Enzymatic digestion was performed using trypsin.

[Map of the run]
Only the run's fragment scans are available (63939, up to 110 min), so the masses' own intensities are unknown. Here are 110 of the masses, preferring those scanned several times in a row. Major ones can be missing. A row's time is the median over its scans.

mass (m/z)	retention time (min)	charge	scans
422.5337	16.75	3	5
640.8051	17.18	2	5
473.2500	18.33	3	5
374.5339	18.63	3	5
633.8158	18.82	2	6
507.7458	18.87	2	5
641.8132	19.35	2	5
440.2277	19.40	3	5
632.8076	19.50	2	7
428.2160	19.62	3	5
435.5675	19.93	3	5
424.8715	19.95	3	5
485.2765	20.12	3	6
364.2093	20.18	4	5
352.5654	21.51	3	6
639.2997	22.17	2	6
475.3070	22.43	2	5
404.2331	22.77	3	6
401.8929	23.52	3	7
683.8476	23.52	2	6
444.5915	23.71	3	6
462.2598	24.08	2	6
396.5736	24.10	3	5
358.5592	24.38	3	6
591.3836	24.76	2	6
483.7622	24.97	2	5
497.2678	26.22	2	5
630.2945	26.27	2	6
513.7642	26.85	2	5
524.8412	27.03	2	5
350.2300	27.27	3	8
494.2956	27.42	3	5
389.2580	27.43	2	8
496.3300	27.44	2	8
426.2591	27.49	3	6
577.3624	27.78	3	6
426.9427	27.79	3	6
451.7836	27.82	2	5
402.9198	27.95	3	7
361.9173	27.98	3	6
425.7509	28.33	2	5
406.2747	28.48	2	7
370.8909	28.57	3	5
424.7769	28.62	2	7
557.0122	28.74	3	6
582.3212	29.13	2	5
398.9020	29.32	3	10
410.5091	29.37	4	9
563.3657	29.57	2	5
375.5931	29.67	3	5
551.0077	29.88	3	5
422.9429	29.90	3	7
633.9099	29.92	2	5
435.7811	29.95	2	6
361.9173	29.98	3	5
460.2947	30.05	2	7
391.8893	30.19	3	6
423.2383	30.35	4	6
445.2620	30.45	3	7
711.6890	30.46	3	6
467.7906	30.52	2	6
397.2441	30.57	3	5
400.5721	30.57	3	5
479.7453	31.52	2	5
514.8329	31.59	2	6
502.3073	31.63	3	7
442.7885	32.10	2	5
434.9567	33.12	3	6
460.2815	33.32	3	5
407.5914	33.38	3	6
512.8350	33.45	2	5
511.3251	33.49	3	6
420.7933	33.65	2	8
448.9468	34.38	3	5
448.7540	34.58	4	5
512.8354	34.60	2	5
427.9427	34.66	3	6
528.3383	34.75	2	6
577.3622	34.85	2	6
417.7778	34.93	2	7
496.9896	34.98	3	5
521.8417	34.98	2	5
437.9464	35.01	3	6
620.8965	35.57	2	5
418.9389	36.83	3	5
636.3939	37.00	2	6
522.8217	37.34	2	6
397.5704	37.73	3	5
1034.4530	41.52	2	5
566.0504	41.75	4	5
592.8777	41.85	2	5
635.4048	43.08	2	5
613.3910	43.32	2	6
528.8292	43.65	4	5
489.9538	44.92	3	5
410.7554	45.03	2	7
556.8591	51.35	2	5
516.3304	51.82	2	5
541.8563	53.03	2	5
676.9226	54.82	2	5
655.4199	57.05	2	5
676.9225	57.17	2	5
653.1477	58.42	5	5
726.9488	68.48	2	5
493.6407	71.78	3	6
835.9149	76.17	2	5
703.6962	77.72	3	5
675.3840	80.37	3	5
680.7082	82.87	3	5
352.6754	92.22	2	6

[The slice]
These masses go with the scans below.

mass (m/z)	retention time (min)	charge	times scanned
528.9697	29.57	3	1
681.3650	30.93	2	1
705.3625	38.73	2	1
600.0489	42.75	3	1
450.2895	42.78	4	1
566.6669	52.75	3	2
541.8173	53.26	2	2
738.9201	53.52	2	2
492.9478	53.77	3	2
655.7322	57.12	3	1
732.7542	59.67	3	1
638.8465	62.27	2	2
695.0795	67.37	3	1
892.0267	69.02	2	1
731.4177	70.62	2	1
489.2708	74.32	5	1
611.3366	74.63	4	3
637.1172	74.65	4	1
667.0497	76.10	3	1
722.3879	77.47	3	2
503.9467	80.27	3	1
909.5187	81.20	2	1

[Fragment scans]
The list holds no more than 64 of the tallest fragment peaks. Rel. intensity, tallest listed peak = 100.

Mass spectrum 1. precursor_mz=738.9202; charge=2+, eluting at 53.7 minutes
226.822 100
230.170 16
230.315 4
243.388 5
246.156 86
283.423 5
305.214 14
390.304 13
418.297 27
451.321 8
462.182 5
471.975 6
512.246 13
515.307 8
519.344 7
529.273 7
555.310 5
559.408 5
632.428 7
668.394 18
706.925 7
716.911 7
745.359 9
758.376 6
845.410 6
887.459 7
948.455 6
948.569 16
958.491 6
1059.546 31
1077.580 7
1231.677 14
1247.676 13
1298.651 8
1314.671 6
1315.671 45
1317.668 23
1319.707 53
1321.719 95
Likeliest peptide: (+304.21)-ITLSTQPADAR
Est. probability: 0.99
Ions assigned: 246.156 -> y2 | 1059.546 -> y10 | 418.297 -> b1 | 948.569 -> b6 | 305.214 -> cleaved tag | 1231.677 -> b9 | 390.304 -> a1 | 512.246 -> y5-NH3 | 632.428 -> b3 | 529.273 -> y5 | 519.344 -> b2 | 958.491 -> y9 | 758.376 -> y7 | 845.410 -> y8

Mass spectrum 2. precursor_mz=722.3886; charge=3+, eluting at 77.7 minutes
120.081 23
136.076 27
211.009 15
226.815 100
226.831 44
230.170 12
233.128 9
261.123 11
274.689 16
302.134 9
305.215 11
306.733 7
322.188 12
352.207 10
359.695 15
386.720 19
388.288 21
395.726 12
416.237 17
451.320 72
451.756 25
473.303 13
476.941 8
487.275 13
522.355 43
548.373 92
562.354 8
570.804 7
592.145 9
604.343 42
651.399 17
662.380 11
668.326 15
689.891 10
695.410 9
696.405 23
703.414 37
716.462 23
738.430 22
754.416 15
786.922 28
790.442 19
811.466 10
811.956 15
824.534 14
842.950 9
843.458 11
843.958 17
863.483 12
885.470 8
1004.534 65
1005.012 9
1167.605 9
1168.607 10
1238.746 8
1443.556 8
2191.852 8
Likeliest peptide: (+304.21)-PAMVSVDYLM(+15.99)SEAK(+304.21)
Est. probability: 0.99
Ions assigned: 451.320 -> y1 | 1004.534 -> b7 | 522.355 -> y2 | 604.343 -> b3 | 703.414 -> b4 | 136.076 -> imm Y | 738.430 -> y4 | 790.442 -> b5 | 651.399 -> y3 | 473.303 -> b2 | 305.215 -> cleaved tag | 1168.607 -> b8 iso1 | 1167.605 -> b8 | 302.134 -> int. SVD | 885.470 -> y5

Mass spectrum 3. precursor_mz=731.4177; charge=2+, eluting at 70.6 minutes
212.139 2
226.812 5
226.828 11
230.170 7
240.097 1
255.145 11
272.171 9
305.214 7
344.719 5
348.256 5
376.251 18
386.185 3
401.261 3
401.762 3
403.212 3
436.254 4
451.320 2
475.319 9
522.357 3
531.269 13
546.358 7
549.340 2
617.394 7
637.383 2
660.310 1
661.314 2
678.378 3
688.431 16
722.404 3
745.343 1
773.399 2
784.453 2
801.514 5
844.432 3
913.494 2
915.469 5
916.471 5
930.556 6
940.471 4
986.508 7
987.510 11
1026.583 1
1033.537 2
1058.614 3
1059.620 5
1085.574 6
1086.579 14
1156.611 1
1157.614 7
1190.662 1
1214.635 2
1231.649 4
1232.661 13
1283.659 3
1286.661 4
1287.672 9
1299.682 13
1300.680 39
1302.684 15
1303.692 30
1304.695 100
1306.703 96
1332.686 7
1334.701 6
Likeliest peptide: (+304.21)-MIEFDAK(+304.21)
Est. probability: 0.90
Ions assigned: 305.214 -> cleaved tag | 436.254 -> b1 | 940.471 -> b5 | 522.357 -> y2 | 678.378 -> b3 | 913.494 -> y5 | 451.320 -> y1 | 549.340 -> b2 | 784.453 -> y4 | 637.383 -> y3 | 1026.583 -> y6
Another precursor seems to contribute: (+304.21)-AVAAALEQMPR, 2+, precursor 730.91. Ions: 272.171 -> y2 | 403.212 -> y3 | 475.319 -> b2 | 531.269 -> y4 | 546.358 -> b3 | 617.394 -> b4 | 660.310 -> y5 | 688.431 -> b5 | 773.399 -> y6 | 801.514 -> b6 | 844.432 -> y7 | 915.469 -> y8 | 930.556 -> b7 | 986.508 -> y9 | 1058.614 -> b8 | 1085.574 -> y10

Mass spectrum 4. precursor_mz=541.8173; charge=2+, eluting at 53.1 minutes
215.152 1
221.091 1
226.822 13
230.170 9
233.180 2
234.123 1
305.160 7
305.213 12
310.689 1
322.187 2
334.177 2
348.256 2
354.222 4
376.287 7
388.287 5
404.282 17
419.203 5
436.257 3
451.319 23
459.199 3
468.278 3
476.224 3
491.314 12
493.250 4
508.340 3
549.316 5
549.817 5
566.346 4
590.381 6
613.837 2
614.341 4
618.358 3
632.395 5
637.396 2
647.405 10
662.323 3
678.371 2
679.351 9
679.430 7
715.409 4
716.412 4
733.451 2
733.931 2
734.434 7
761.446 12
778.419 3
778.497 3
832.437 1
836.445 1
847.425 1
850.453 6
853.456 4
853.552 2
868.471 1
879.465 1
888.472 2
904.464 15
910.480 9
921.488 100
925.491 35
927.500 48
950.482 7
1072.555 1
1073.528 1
Likeliest peptide: (+304.21)-VSVGNFR
Est. probability: 0.98
Ions assigned: 404.282 -> b1 | 491.314 -> b2 | 761.446 -> b5 | 305.213 -> cleaved tag | 647.405 -> b4 | 679.351 -> y6 | 305.160 -> y2-NH3 | 376.287 -> a1 | 590.381 -> b3 | 419.203 -> y3-NH3 | 493.250 -> y4 | 662.323 -> y6-NH3 | 476.224 -> y4-NH3 | 733.451 -> a5 | 322.187 -> y2

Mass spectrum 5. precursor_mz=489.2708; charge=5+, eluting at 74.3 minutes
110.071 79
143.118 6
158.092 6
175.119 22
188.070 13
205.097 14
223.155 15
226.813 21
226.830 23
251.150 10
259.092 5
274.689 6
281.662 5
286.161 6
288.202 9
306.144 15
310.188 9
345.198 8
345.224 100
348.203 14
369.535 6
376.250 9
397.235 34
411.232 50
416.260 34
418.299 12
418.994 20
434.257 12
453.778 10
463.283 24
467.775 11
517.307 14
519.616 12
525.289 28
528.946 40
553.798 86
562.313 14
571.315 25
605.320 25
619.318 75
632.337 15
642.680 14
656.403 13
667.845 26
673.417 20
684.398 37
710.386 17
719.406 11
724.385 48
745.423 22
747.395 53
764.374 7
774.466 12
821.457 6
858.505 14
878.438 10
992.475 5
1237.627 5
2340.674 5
Likeliest peptide: (+304.21)-EHIHIDGMPLHIIDTAGLR
Est. probability: 0.99
Ions assigned: 345.224 -> y3 | 553.798 -> b7^2+ | 110.071 -> imm H | 619.318 -> b8^2+ | 411.232 -> b4^2+ | 724.385 -> b10^2+ | 528.946 -> b11^3+ | 684.398 -> b3 | 416.260 -> y4 | 525.289 -> b6^2+ | 667.845 -> b9^2+ | 571.315 -> b2 | 175.119 -> y1 | 745.423 -> y7 | 632.337 -> y6 | 223.155 -> int. HI-CO | 642.680 -> b14^3+ | 348.203 -> int. PLH | 517.307 -> y5 | 858.505 -> y8 | 656.403 -> a3 | 434.257 -> b1 | 467.775 -> b5^2+ | 251.150 -> int. HI | 288.202 -> y2 | 286.161 -> b2^2+ | 821.457 -> b4 | 369.535 -> b7^3+ | 158.092 -> y1-NH3 | 1237.627 -> b8

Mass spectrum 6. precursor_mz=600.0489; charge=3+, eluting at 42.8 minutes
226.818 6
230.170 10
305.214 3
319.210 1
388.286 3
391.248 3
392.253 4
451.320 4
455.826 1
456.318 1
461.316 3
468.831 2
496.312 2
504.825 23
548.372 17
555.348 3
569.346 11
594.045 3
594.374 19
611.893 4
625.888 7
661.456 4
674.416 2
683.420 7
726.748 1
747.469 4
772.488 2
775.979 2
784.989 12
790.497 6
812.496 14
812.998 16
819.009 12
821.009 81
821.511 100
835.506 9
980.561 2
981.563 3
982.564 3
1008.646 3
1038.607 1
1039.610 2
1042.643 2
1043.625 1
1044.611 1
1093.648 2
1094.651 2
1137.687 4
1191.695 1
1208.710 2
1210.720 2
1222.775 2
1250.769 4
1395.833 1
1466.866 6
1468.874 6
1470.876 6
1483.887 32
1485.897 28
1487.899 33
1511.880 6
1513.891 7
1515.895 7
Likeliest peptide: (+304.21)-RK(+304.21)DELPK(+304.21)
Est. probability: 0.99
Ions assigned: 504.825 -> b3^2+ | 594.374 -> precursor-NH3^3+ | 548.372 -> y2 | 569.346 -> b4^2+ | 625.888 -> b5^2+ | 790.497 -> y4 | 451.320 -> y1 | 1250.769 -> b5 | 661.456 -> y3 | 1137.687 -> b4 | 1008.646 -> b3 | 305.214 -> cleaved tag | 461.316 -> b1 | 594.045 -> precursor-H2O^3+ | 496.312 -> b3-NH3^2+ | 674.416 -> b6^2+ | 772.488 -> y4-H2O | 1222.775 -> a5

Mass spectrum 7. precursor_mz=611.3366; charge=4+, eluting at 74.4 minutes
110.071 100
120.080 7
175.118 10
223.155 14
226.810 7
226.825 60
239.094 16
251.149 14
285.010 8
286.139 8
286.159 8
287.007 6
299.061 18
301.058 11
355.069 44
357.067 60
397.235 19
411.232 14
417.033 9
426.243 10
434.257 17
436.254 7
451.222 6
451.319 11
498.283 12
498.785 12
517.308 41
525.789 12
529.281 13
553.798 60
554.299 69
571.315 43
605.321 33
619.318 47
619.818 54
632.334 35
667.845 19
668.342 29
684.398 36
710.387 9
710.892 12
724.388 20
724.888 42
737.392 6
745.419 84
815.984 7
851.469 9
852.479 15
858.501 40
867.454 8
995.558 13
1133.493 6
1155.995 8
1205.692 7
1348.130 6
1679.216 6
Same neutral mass as scan 5, in a different charge state and at about the same time. Shared peaks include scan 5's b8^2+, b9^2+, b10^2+, y1, y5, y6, y7 and y8.
Likeliest peptide: (+304.21)-EHIHIDGMPLHIIDTAGLR
Est. probability: 0.99
Ions assigned: 110.071 -> imm H | 745.419 -> y7 | 554.299 -> b7^2+ iso1 | 553.798 -> b7^2+ | 619.818 -> b8^2+ iso1 | 619.318 -> b8^2+ | 571.315 -> b2 | 517.308 -> y5 | 858.501 -> y8 | 684.398 -> b3 | 632.334 -> y6 | 668.342 -> b9^2+ iso1 | 724.388 -> b10^2+ | 667.845 -> b9^2+ | 434.257 -> b1 | 411.232 -> b4^2+ | 251.149 -> int. HI | 223.155 -> int. HI-CO | 995.558 -> y9 | 498.785 -> y9^2+ iso1 | 498.283 -> y9^2+ | 175.118 -> y1 | 286.139 -> int. IDG | 286.159 -> b2^2+ | 1205.692 -> y11

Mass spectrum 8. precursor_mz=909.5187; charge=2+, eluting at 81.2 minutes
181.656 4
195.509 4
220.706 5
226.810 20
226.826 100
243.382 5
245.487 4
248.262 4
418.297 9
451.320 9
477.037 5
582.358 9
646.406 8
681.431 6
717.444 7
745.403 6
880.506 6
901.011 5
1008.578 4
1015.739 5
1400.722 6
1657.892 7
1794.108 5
Likeliest peptide: (+304.21)-IIDAYQEVMK(+304.21)
Est. probability: 0.99
Ions assigned: 451.320 -> y1 | 418.297 -> b1 | 582.358 -> y2 | 646.406 -> b3 | 717.444 -> b4 | 681.431 -> y3 | 1400.722 -> y9 | 880.506 -> b5 | 901.011 -> precursor-NH3^2+

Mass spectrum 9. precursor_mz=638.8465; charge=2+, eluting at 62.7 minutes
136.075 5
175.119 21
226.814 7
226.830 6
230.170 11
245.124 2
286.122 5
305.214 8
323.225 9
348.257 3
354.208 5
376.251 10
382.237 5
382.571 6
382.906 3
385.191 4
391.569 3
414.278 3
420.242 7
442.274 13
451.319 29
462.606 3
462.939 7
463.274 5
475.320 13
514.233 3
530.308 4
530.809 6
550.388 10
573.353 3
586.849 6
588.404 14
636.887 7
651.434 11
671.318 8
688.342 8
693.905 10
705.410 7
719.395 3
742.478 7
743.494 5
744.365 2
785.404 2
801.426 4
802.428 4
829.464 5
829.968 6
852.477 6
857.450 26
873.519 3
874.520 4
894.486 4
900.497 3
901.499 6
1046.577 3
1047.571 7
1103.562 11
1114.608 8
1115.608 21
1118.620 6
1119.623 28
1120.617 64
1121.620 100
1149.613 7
Likeliest peptide: (+304.21)-DLATFYSR
Est. probability: 0.80
Ions assigned: 857.450 -> y7 | 175.119 -> y1 | 305.214 -> cleaved tag | 705.410 -> b4 | 420.242 -> b1 | 852.477 -> b5 | 136.075 -> imm Y | 245.124 -> y2-NH3 | 744.365 -> y6
Another precursor seems to contribute: (+304.21)-AVLPGMVER, 2+, precursor 638.37. Ions: 475.320 -> b2 | 588.404 -> b3 | 688.342 -> y6 | 742.478 -> b5 | 801.426 -> y7 | 873.519 -> b6 | 900.497 -> y8

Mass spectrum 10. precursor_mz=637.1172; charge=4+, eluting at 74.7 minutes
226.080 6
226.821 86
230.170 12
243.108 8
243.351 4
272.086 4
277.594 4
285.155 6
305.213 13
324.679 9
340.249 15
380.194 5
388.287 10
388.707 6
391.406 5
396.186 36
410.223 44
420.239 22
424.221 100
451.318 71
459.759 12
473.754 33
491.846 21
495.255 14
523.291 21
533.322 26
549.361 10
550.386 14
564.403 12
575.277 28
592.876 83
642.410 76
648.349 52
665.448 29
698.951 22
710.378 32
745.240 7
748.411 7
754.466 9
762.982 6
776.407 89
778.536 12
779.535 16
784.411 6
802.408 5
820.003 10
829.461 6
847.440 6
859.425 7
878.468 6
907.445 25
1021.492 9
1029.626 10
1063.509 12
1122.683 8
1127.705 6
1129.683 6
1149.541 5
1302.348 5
Likeliest peptide: (+304.21)-DLDQMNQLVSDK(+304.21)VK(+304.21)
Est. probability: 0.99
Ions assigned: 776.407 -> b4 | 592.876 -> y5^2+ | 642.410 -> y6^2+ | 451.318 -> y1 | 648.349 -> b3 | 533.322 -> b2 | 907.445 -> b5 | 420.239 -> b1 | 698.951 -> y7^2+ | 491.846 -> y3^2+ | 550.386 -> y2 | 305.213 -> cleaved tag | 820.003 -> y9^2+ | 549.361 -> y4^2+ | 1021.492 -> b6 | 754.466 -> y8-NH3^2+ | 243.108 -> int. NQ | 748.411 -> a4 | 762.982 -> y8^2+ | 1149.541 -> b7

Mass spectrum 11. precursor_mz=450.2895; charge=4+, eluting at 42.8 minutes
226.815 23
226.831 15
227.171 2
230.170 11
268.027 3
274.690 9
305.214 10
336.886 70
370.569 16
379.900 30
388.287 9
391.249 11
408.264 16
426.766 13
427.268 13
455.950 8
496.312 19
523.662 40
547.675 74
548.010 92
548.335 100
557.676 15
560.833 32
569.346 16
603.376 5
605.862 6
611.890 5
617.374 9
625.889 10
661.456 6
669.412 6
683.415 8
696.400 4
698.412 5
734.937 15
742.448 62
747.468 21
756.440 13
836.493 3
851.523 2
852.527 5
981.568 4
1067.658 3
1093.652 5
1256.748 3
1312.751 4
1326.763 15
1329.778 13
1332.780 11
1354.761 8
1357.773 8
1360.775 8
Same neutral mass as scan 6, in a different charge state and at about the same time. Recurring here: that scan's b4^2+, b5^2+ and y3.
Likeliest peptide: (+304.21)-RK(+304.21)DELPK(+304.21)
Est. probability: 0.85
Ions assigned: 336.886 -> b3^3+ | 560.833 -> b4-NH3^2+ | 379.900 -> b4^3+ | 496.312 -> b3-NH3^2+ | 569.346 -> b4^2+ | 625.889 -> b5^2+ | 305.214 -> cleaved tag | 274.690 -> y2^2+ | 617.374 -> b5-NH3^2+ | 669.412 -> y6^2+ | 661.456 -> y3

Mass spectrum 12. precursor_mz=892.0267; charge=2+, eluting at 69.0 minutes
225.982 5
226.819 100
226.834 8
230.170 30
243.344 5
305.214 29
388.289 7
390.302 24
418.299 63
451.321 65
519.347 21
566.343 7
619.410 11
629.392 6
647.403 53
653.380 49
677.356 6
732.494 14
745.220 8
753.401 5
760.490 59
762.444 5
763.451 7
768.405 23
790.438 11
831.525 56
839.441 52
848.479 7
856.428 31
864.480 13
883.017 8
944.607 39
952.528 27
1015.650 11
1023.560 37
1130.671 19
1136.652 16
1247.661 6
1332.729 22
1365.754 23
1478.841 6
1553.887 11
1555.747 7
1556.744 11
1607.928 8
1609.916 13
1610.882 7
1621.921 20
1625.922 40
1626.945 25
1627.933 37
Likeliest peptide: (+304.21)-LTQIAIADSDK(+304.21)
Est. probability: 0.99
Ions assigned: 451.321 -> y1 | 418.299 -> b1 | 760.490 -> b4 | 831.525 -> b5 | 647.403 -> b3 | 839.441 -> y5 | 653.380 -> y3 | 944.607 -> b6 | 1023.560 -> y7 | 305.214 -> cleaved tag | 952.528 -> y6 | 390.302 -> a1 | 768.405 -> y4 | 1365.754 -> y10 | 1332.729 -> b10 | 519.347 -> b2 | 1130.671 -> b8 | 1136.652 -> y8 | 732.494 -> a4 | 619.410 -> a3 | 1015.650 -> b7 | 883.017 -> precursor-H2O^2+ | 566.343 -> y2 | 629.392 -> b3-H2O

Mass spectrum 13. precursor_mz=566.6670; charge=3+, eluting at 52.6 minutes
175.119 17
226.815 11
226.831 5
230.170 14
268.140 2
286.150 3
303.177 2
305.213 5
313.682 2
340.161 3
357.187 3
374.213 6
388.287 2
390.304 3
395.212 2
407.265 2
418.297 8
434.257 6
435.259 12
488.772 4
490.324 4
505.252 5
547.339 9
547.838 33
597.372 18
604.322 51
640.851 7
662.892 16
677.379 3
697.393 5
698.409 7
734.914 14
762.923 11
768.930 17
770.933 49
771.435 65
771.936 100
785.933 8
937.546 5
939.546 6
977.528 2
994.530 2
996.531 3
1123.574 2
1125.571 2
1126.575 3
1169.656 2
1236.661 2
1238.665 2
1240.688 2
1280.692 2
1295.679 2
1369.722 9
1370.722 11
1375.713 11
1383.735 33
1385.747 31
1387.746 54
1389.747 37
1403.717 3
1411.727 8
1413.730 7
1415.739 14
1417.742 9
Likeliest peptide: (+304.21)-LEK(+304.21)DVMAQR
Est. probability: 0.99
Ions assigned: 604.322 -> y5 | 547.838 -> b4^2+ | 597.372 -> b5^2+ | 175.119 -> y1 | 662.892 -> b6^2+ | 547.339 -> b2 | 418.297 -> b1 | 698.409 -> b7^2+ | 640.851 -> y8^2+ | 374.213 -> y3 | 505.252 -> y4 | 305.213 -> cleaved tag | 490.324 -> b3^2+ | 357.187 -> y3-NH3 | 286.150 -> y2-NH3 | 390.304 -> a1 | 677.379 -> int. EK(+304.21)D | 303.177 -> y2 | 1280.692 -> y8

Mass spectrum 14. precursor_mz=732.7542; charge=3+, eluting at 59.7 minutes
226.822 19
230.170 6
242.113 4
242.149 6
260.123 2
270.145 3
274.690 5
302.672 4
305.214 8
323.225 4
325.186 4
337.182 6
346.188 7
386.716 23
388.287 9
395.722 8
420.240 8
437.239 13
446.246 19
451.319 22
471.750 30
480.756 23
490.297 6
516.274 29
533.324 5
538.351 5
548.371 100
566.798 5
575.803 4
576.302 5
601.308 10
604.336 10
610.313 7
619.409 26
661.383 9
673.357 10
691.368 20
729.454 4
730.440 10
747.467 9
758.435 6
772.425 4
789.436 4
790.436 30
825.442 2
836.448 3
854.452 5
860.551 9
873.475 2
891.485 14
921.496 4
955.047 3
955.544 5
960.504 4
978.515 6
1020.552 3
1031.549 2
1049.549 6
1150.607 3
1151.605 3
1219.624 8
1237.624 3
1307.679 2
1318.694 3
Likeliest peptide: (+304.21)-NNASVTSATSVIQAPK(+304.21)
Est. probability: 0.99
Ions assigned: 548.371 -> y2 | 790.436 -> b5 | 516.274 -> b2-NH3 | 619.409 -> y3 | 451.319 -> y1 | 691.368 -> b4 | 891.485 -> b6 | 673.357 -> b4-H2O | 730.440 -> y4-NH3 | 604.336 -> b3 | 860.551 -> y5 | 747.467 -> y4 | 1219.624 -> b10-H2O | 305.214 -> cleaved tag | 242.149 -> int. IQ | 978.515 -> b7 | 1049.549 -> b8 | 274.690 -> y2^2+ | 960.504 -> b7-H2O | 729.454 -> y4-H2O | 772.425 -> b5-H2O | 242.113 -> int. TSA-H2O | 1237.624 -> b10 | 1151.605 -> b9 iso1 | 1150.607 -> b9 | 1318.694 -> b11-H2O | 1031.549 -> b8-H2O | 260.123 -> int. TSA | 873.475 -> b6-H2O

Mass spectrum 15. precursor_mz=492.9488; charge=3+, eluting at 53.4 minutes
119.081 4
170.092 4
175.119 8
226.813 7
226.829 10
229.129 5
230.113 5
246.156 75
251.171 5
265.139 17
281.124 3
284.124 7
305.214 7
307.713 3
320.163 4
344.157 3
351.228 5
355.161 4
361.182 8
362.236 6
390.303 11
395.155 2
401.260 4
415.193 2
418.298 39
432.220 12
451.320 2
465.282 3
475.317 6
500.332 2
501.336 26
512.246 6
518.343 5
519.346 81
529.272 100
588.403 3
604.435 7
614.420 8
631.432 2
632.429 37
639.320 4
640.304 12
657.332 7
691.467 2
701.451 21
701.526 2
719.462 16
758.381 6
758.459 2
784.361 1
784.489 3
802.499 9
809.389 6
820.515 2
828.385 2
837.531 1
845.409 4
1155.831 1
Same neutral mass as scan 1, in a different charge state and at about the same time. Recurring here: scan 1's b1, b2, b3, y2, y5, y7 and y8.
Likeliest peptide: (+304.21)-ITLSTQPADAR
Est. probability: 0.99
Ions assigned: 529.272 -> y5 | 519.346 -> b2 | 246.156 -> y2 | 418.298 -> b1 | 632.429 -> b3 | 501.336 -> b2-H2O | 701.451 -> b4-H2O | 265.139 -> y5^2+ | 719.462 -> b4 | 432.220 -> y4 | 640.304 -> y6-NH3 | 390.303 -> a1 | 802.499 -> b5-H2O | 175.119 -> y1 | 614.420 -> b3-H2O | 361.182 -> y3 | 604.435 -> a3 | 305.214 -> cleaved tag | 657.332 -> y6 | 284.124 -> int. PAD | 758.381 -> y7 | 512.246 -> y5-NH3 | 230.113 -> int. TQ | 229.129 -> y2-NH3 | 320.163 -> y6-H2O^2+ | 639.320 -> y6-H2O | 355.161 -> int. PADA | 845.409 -> y8 | 344.157 -> y3-NH3 | 820.515 -> b5 | 828.385 -> y8-NH3 | 415.193 -> y4-NH3 | 691.467 -> a4

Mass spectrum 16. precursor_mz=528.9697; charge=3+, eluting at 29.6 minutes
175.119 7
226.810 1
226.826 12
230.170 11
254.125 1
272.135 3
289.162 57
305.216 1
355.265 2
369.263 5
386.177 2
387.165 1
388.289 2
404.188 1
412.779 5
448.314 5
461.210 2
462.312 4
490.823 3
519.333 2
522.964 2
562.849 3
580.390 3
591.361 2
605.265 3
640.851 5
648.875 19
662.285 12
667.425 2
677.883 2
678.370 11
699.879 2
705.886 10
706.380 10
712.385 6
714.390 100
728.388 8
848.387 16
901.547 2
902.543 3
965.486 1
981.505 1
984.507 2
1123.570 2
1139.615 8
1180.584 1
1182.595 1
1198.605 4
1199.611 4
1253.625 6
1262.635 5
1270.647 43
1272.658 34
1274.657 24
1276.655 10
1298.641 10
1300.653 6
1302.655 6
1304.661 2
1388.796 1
Likeliest peptide: (+304.21)-K(+304.21)SVGGSGDGGR
Est. probability: 0.99
Ions assigned: 289.162 -> y3 | 648.875 -> b8^2+ | 848.387 -> y10 | 662.285 -> y8 | 175.119 -> y1 | 369.263 -> b1^2+ | 412.779 -> b2^2+ | 462.312 -> b3^2+ | 272.135 -> y3-NH3 | 605.265 -> y7 | 490.823 -> b4^2+ | 562.849 -> b6^2+ | 522.964 -> precursor-H2O^3+ | 591.361 -> b7^2+ | 519.333 -> b5^2+ | 386.177 -> y4-H2O | 461.210 -> y5 | 404.188 -> y4 | 305.216 -> cleaved tag | 387.165 -> y4-NH3

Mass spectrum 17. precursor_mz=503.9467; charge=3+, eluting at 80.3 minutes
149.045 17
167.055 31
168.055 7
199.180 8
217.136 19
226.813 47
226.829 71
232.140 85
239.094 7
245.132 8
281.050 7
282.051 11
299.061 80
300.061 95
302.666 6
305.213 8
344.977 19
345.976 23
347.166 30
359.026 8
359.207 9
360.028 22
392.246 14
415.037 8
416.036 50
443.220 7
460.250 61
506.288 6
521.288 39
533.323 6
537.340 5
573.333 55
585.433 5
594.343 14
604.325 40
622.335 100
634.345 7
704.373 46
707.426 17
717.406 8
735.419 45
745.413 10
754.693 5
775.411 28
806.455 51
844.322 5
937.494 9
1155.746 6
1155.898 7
Likeliest peptide: (+304.21)-SETLAMIIDGR
Est. probability: 0.99
Ions assigned: 622.335 -> b3 | 232.140 -> y2 | 460.250 -> y4 | 573.333 -> y5 | 806.455 -> b5 | 704.373 -> y6 | 735.419 -> b4 | 604.325 -> b3-H2O | 521.288 -> b2 | 347.166 -> y3 | 775.411 -> y7 | 217.136 -> int. MI-CO | 707.426 -> a4 | 594.343 -> a3 | 392.246 -> b1 | 937.494 -> b6 | 305.213 -> cleaved tag | 717.406 -> b4-H2O | 245.132 -> int. MI | 443.220 -> y4-NH3

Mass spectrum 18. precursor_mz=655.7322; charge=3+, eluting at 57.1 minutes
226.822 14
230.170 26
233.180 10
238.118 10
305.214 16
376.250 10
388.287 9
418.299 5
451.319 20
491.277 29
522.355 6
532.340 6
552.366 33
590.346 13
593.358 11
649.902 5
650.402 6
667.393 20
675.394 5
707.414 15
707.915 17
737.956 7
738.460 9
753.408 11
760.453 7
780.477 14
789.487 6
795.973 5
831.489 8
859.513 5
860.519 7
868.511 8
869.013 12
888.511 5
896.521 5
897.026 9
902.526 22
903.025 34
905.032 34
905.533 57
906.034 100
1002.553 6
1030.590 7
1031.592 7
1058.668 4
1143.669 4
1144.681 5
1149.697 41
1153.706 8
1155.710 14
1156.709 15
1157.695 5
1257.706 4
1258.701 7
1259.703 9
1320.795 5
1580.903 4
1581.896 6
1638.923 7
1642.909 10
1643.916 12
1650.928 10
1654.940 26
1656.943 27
Likeliest peptide: (+304.21)-ADVYK(+304.21)IDTK(+304.21)
Est. probability: 0.99
Ions assigned: 552.366 -> y2 | 491.277 -> b2 | 451.319 -> y1 | 667.393 -> y3 | 707.915 -> b7^2+ iso1 | 305.214 -> cleaved tag | 707.414 -> b7^2+ | 780.477 -> y4 | 590.346 -> b3 | 593.358 -> b5^2+ | 753.408 -> b4 | 376.250 -> b1 | 738.460 -> y7^2+ iso1 | 737.956 -> y7^2+ | 650.402 -> b6^2+ iso1 | 649.902 -> b6^2+

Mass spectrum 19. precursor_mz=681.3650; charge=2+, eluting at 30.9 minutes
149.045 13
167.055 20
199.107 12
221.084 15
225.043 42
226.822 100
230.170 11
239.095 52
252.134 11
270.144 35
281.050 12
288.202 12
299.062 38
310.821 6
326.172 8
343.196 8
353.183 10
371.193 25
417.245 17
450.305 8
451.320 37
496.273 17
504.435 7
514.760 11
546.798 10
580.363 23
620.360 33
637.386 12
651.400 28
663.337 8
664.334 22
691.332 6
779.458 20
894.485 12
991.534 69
Likeliest peptide: TPATPDQAEK(+304.21)
Est. probability: 0.99
Ions assigned: 991.534 -> y6 | 451.320 -> y1 | 270.144 -> b3 | 651.400 -> y3 | 371.193 -> b4 | 580.363 -> y2 | 779.458 -> y4 | 496.273 -> y6^2+ | 199.107 -> b2 | 894.485 -> y5 | 252.134 -> b3-H2O | 546.798 -> y7^2+ | 353.183 -> b4-H2O | 343.196 -> a4

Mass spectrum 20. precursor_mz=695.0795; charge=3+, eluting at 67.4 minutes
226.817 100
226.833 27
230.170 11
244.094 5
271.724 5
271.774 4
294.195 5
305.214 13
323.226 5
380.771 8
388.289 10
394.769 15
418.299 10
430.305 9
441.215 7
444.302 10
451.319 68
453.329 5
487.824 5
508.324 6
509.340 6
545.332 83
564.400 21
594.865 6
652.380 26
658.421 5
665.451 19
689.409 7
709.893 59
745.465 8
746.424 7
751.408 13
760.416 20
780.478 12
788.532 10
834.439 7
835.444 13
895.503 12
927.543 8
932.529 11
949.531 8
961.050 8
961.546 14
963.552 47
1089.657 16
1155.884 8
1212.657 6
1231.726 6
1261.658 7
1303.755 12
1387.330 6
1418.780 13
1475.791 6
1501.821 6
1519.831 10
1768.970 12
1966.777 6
Likeliest peptide: (+304.21)-RTLLVSDVDDTIK(+304.21)
Est. probability: 0.99
Ions assigned: 545.332 -> b7^2+ | 451.319 -> y1 | 709.893 -> b10^2+ | 652.380 -> b9^2+ | 564.400 -> y2 | 760.416 -> b11^2+ | 665.451 -> y3 | 1089.657 -> b7 | 394.769 -> b4^2+ | 305.214 -> cleaved tag | 751.408 -> b11-H2O^2+ | 1418.780 -> b10 | 1303.755 -> b9 | 780.478 -> y4 | 895.503 -> y5 | 444.302 -> b5^2+ | 1519.831 -> b11 | 788.532 -> b4 | 689.409 -> precursor-NH3^3+ | 1501.821 -> b11-H2O | 594.865 -> b8^2+ | 658.421 -> b3-NH3 | 487.824 -> b6^2+

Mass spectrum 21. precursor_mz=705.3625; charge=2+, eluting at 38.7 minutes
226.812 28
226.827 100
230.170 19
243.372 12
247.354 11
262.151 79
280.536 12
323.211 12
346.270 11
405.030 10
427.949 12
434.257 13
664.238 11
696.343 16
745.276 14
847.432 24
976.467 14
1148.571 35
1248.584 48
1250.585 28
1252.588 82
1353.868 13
Likeliest peptide: (+304.21)-EEGGGLVSDSR
Est. probability: 0.90
Ions assigned: 262.151 -> y2 | 1148.571 -> b9 | 976.467 -> y10 | 434.257 -> b1

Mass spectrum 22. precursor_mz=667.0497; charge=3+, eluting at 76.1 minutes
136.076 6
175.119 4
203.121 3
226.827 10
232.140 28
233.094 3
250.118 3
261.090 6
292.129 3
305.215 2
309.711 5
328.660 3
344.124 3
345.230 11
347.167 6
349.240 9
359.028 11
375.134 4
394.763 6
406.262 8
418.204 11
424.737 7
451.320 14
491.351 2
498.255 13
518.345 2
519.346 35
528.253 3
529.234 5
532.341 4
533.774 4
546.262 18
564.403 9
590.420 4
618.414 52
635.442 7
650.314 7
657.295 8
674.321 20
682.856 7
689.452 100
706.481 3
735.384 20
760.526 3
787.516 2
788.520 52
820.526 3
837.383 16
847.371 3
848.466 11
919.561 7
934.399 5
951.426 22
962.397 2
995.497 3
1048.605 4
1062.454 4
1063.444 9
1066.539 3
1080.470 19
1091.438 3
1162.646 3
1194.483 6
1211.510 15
Likeliest peptide: (+304.21)-EEDFAVLAANALK(+304.21)
Est. probability: 0.55
Ions assigned: 618.414 -> y3-NH3 | 451.320 -> y1 | 564.403 -> y2 | 406.262 -> a1 | 635.442 -> y3 | 309.711 -> y3-NH3^2+ | 995.497 -> b6 | 820.526 -> y5 | 305.215 -> cleaved tag
Another precursor seems to contribute: (+304.21)-TLVAVMENYQQADGR, 3+, precursor 667.01. Ions: 175.119 -> y1 | 232.140 -> y2 | 347.167 -> y3 | 418.204 -> y4 | 519.346 -> b2 | 546.262 -> y5 | 674.321 -> y6 | 689.452 -> b4 | 788.520 -> b5 | 837.383 -> y7 | 919.561 -> b6 | 951.426 -> y8 | 1048.605 -> b7 | 1080.470 -> y9 | 1162.646 -> b8 | 1211.510 -> y10

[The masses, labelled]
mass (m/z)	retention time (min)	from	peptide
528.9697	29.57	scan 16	(+304.21)-K(+304.21)SVGGSGDGGR
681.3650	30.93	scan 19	TPATPDQAEK(+304.21)
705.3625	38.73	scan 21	(+304.21)-EEGGGLVSDSR
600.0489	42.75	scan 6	(+304.21)-RK(+304.21)DELPK(+304.21)
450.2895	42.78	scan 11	(+304.21)-RK(+304.21)DELPK(+304.21)
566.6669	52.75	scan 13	(+304.21)-LEK(+304.21)DVMAQR
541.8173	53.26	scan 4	(+304.21)-VSVGNFR
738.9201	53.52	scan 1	(+304.21)-ITLSTQPADAR
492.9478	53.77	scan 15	(+304.21)-ITLSTQPADAR
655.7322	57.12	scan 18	(+304.21)-ADVYK(+304.21)IDTK(+304.21)
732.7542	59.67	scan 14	(+304.21)-NNASVTSATSVIQAPK(+304.21)
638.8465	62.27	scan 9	(+304.21)-DLATFYSR (uncertain)
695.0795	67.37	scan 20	(+304.21)-RTLLVSDVDDTIK(+304.21)
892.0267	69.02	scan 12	(+304.21)-LTQIAIADSDK(+304.21)
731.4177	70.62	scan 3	(+304.21)-MIEFDAK(+304.21)
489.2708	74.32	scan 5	(+304.21)-EHIHIDGMPLHIIDTAGLR
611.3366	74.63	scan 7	(+304.21)-EHIHIDGMPLHIIDTAGLR
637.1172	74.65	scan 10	(+304.21)-DLDQMNQLVSDK(+304.21)VK(+304.21)
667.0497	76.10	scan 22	(+304.21)-EEDFAVLAANALK(+304.21) (uncertain)
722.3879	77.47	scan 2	(+304.21)-PAMVSVDYLM(+15.99)SEAK(+304.21)
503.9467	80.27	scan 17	(+304.21)-SETLAMIIDGR
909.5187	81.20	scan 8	(+304.21)-IIDAYQEVMK(+304.21)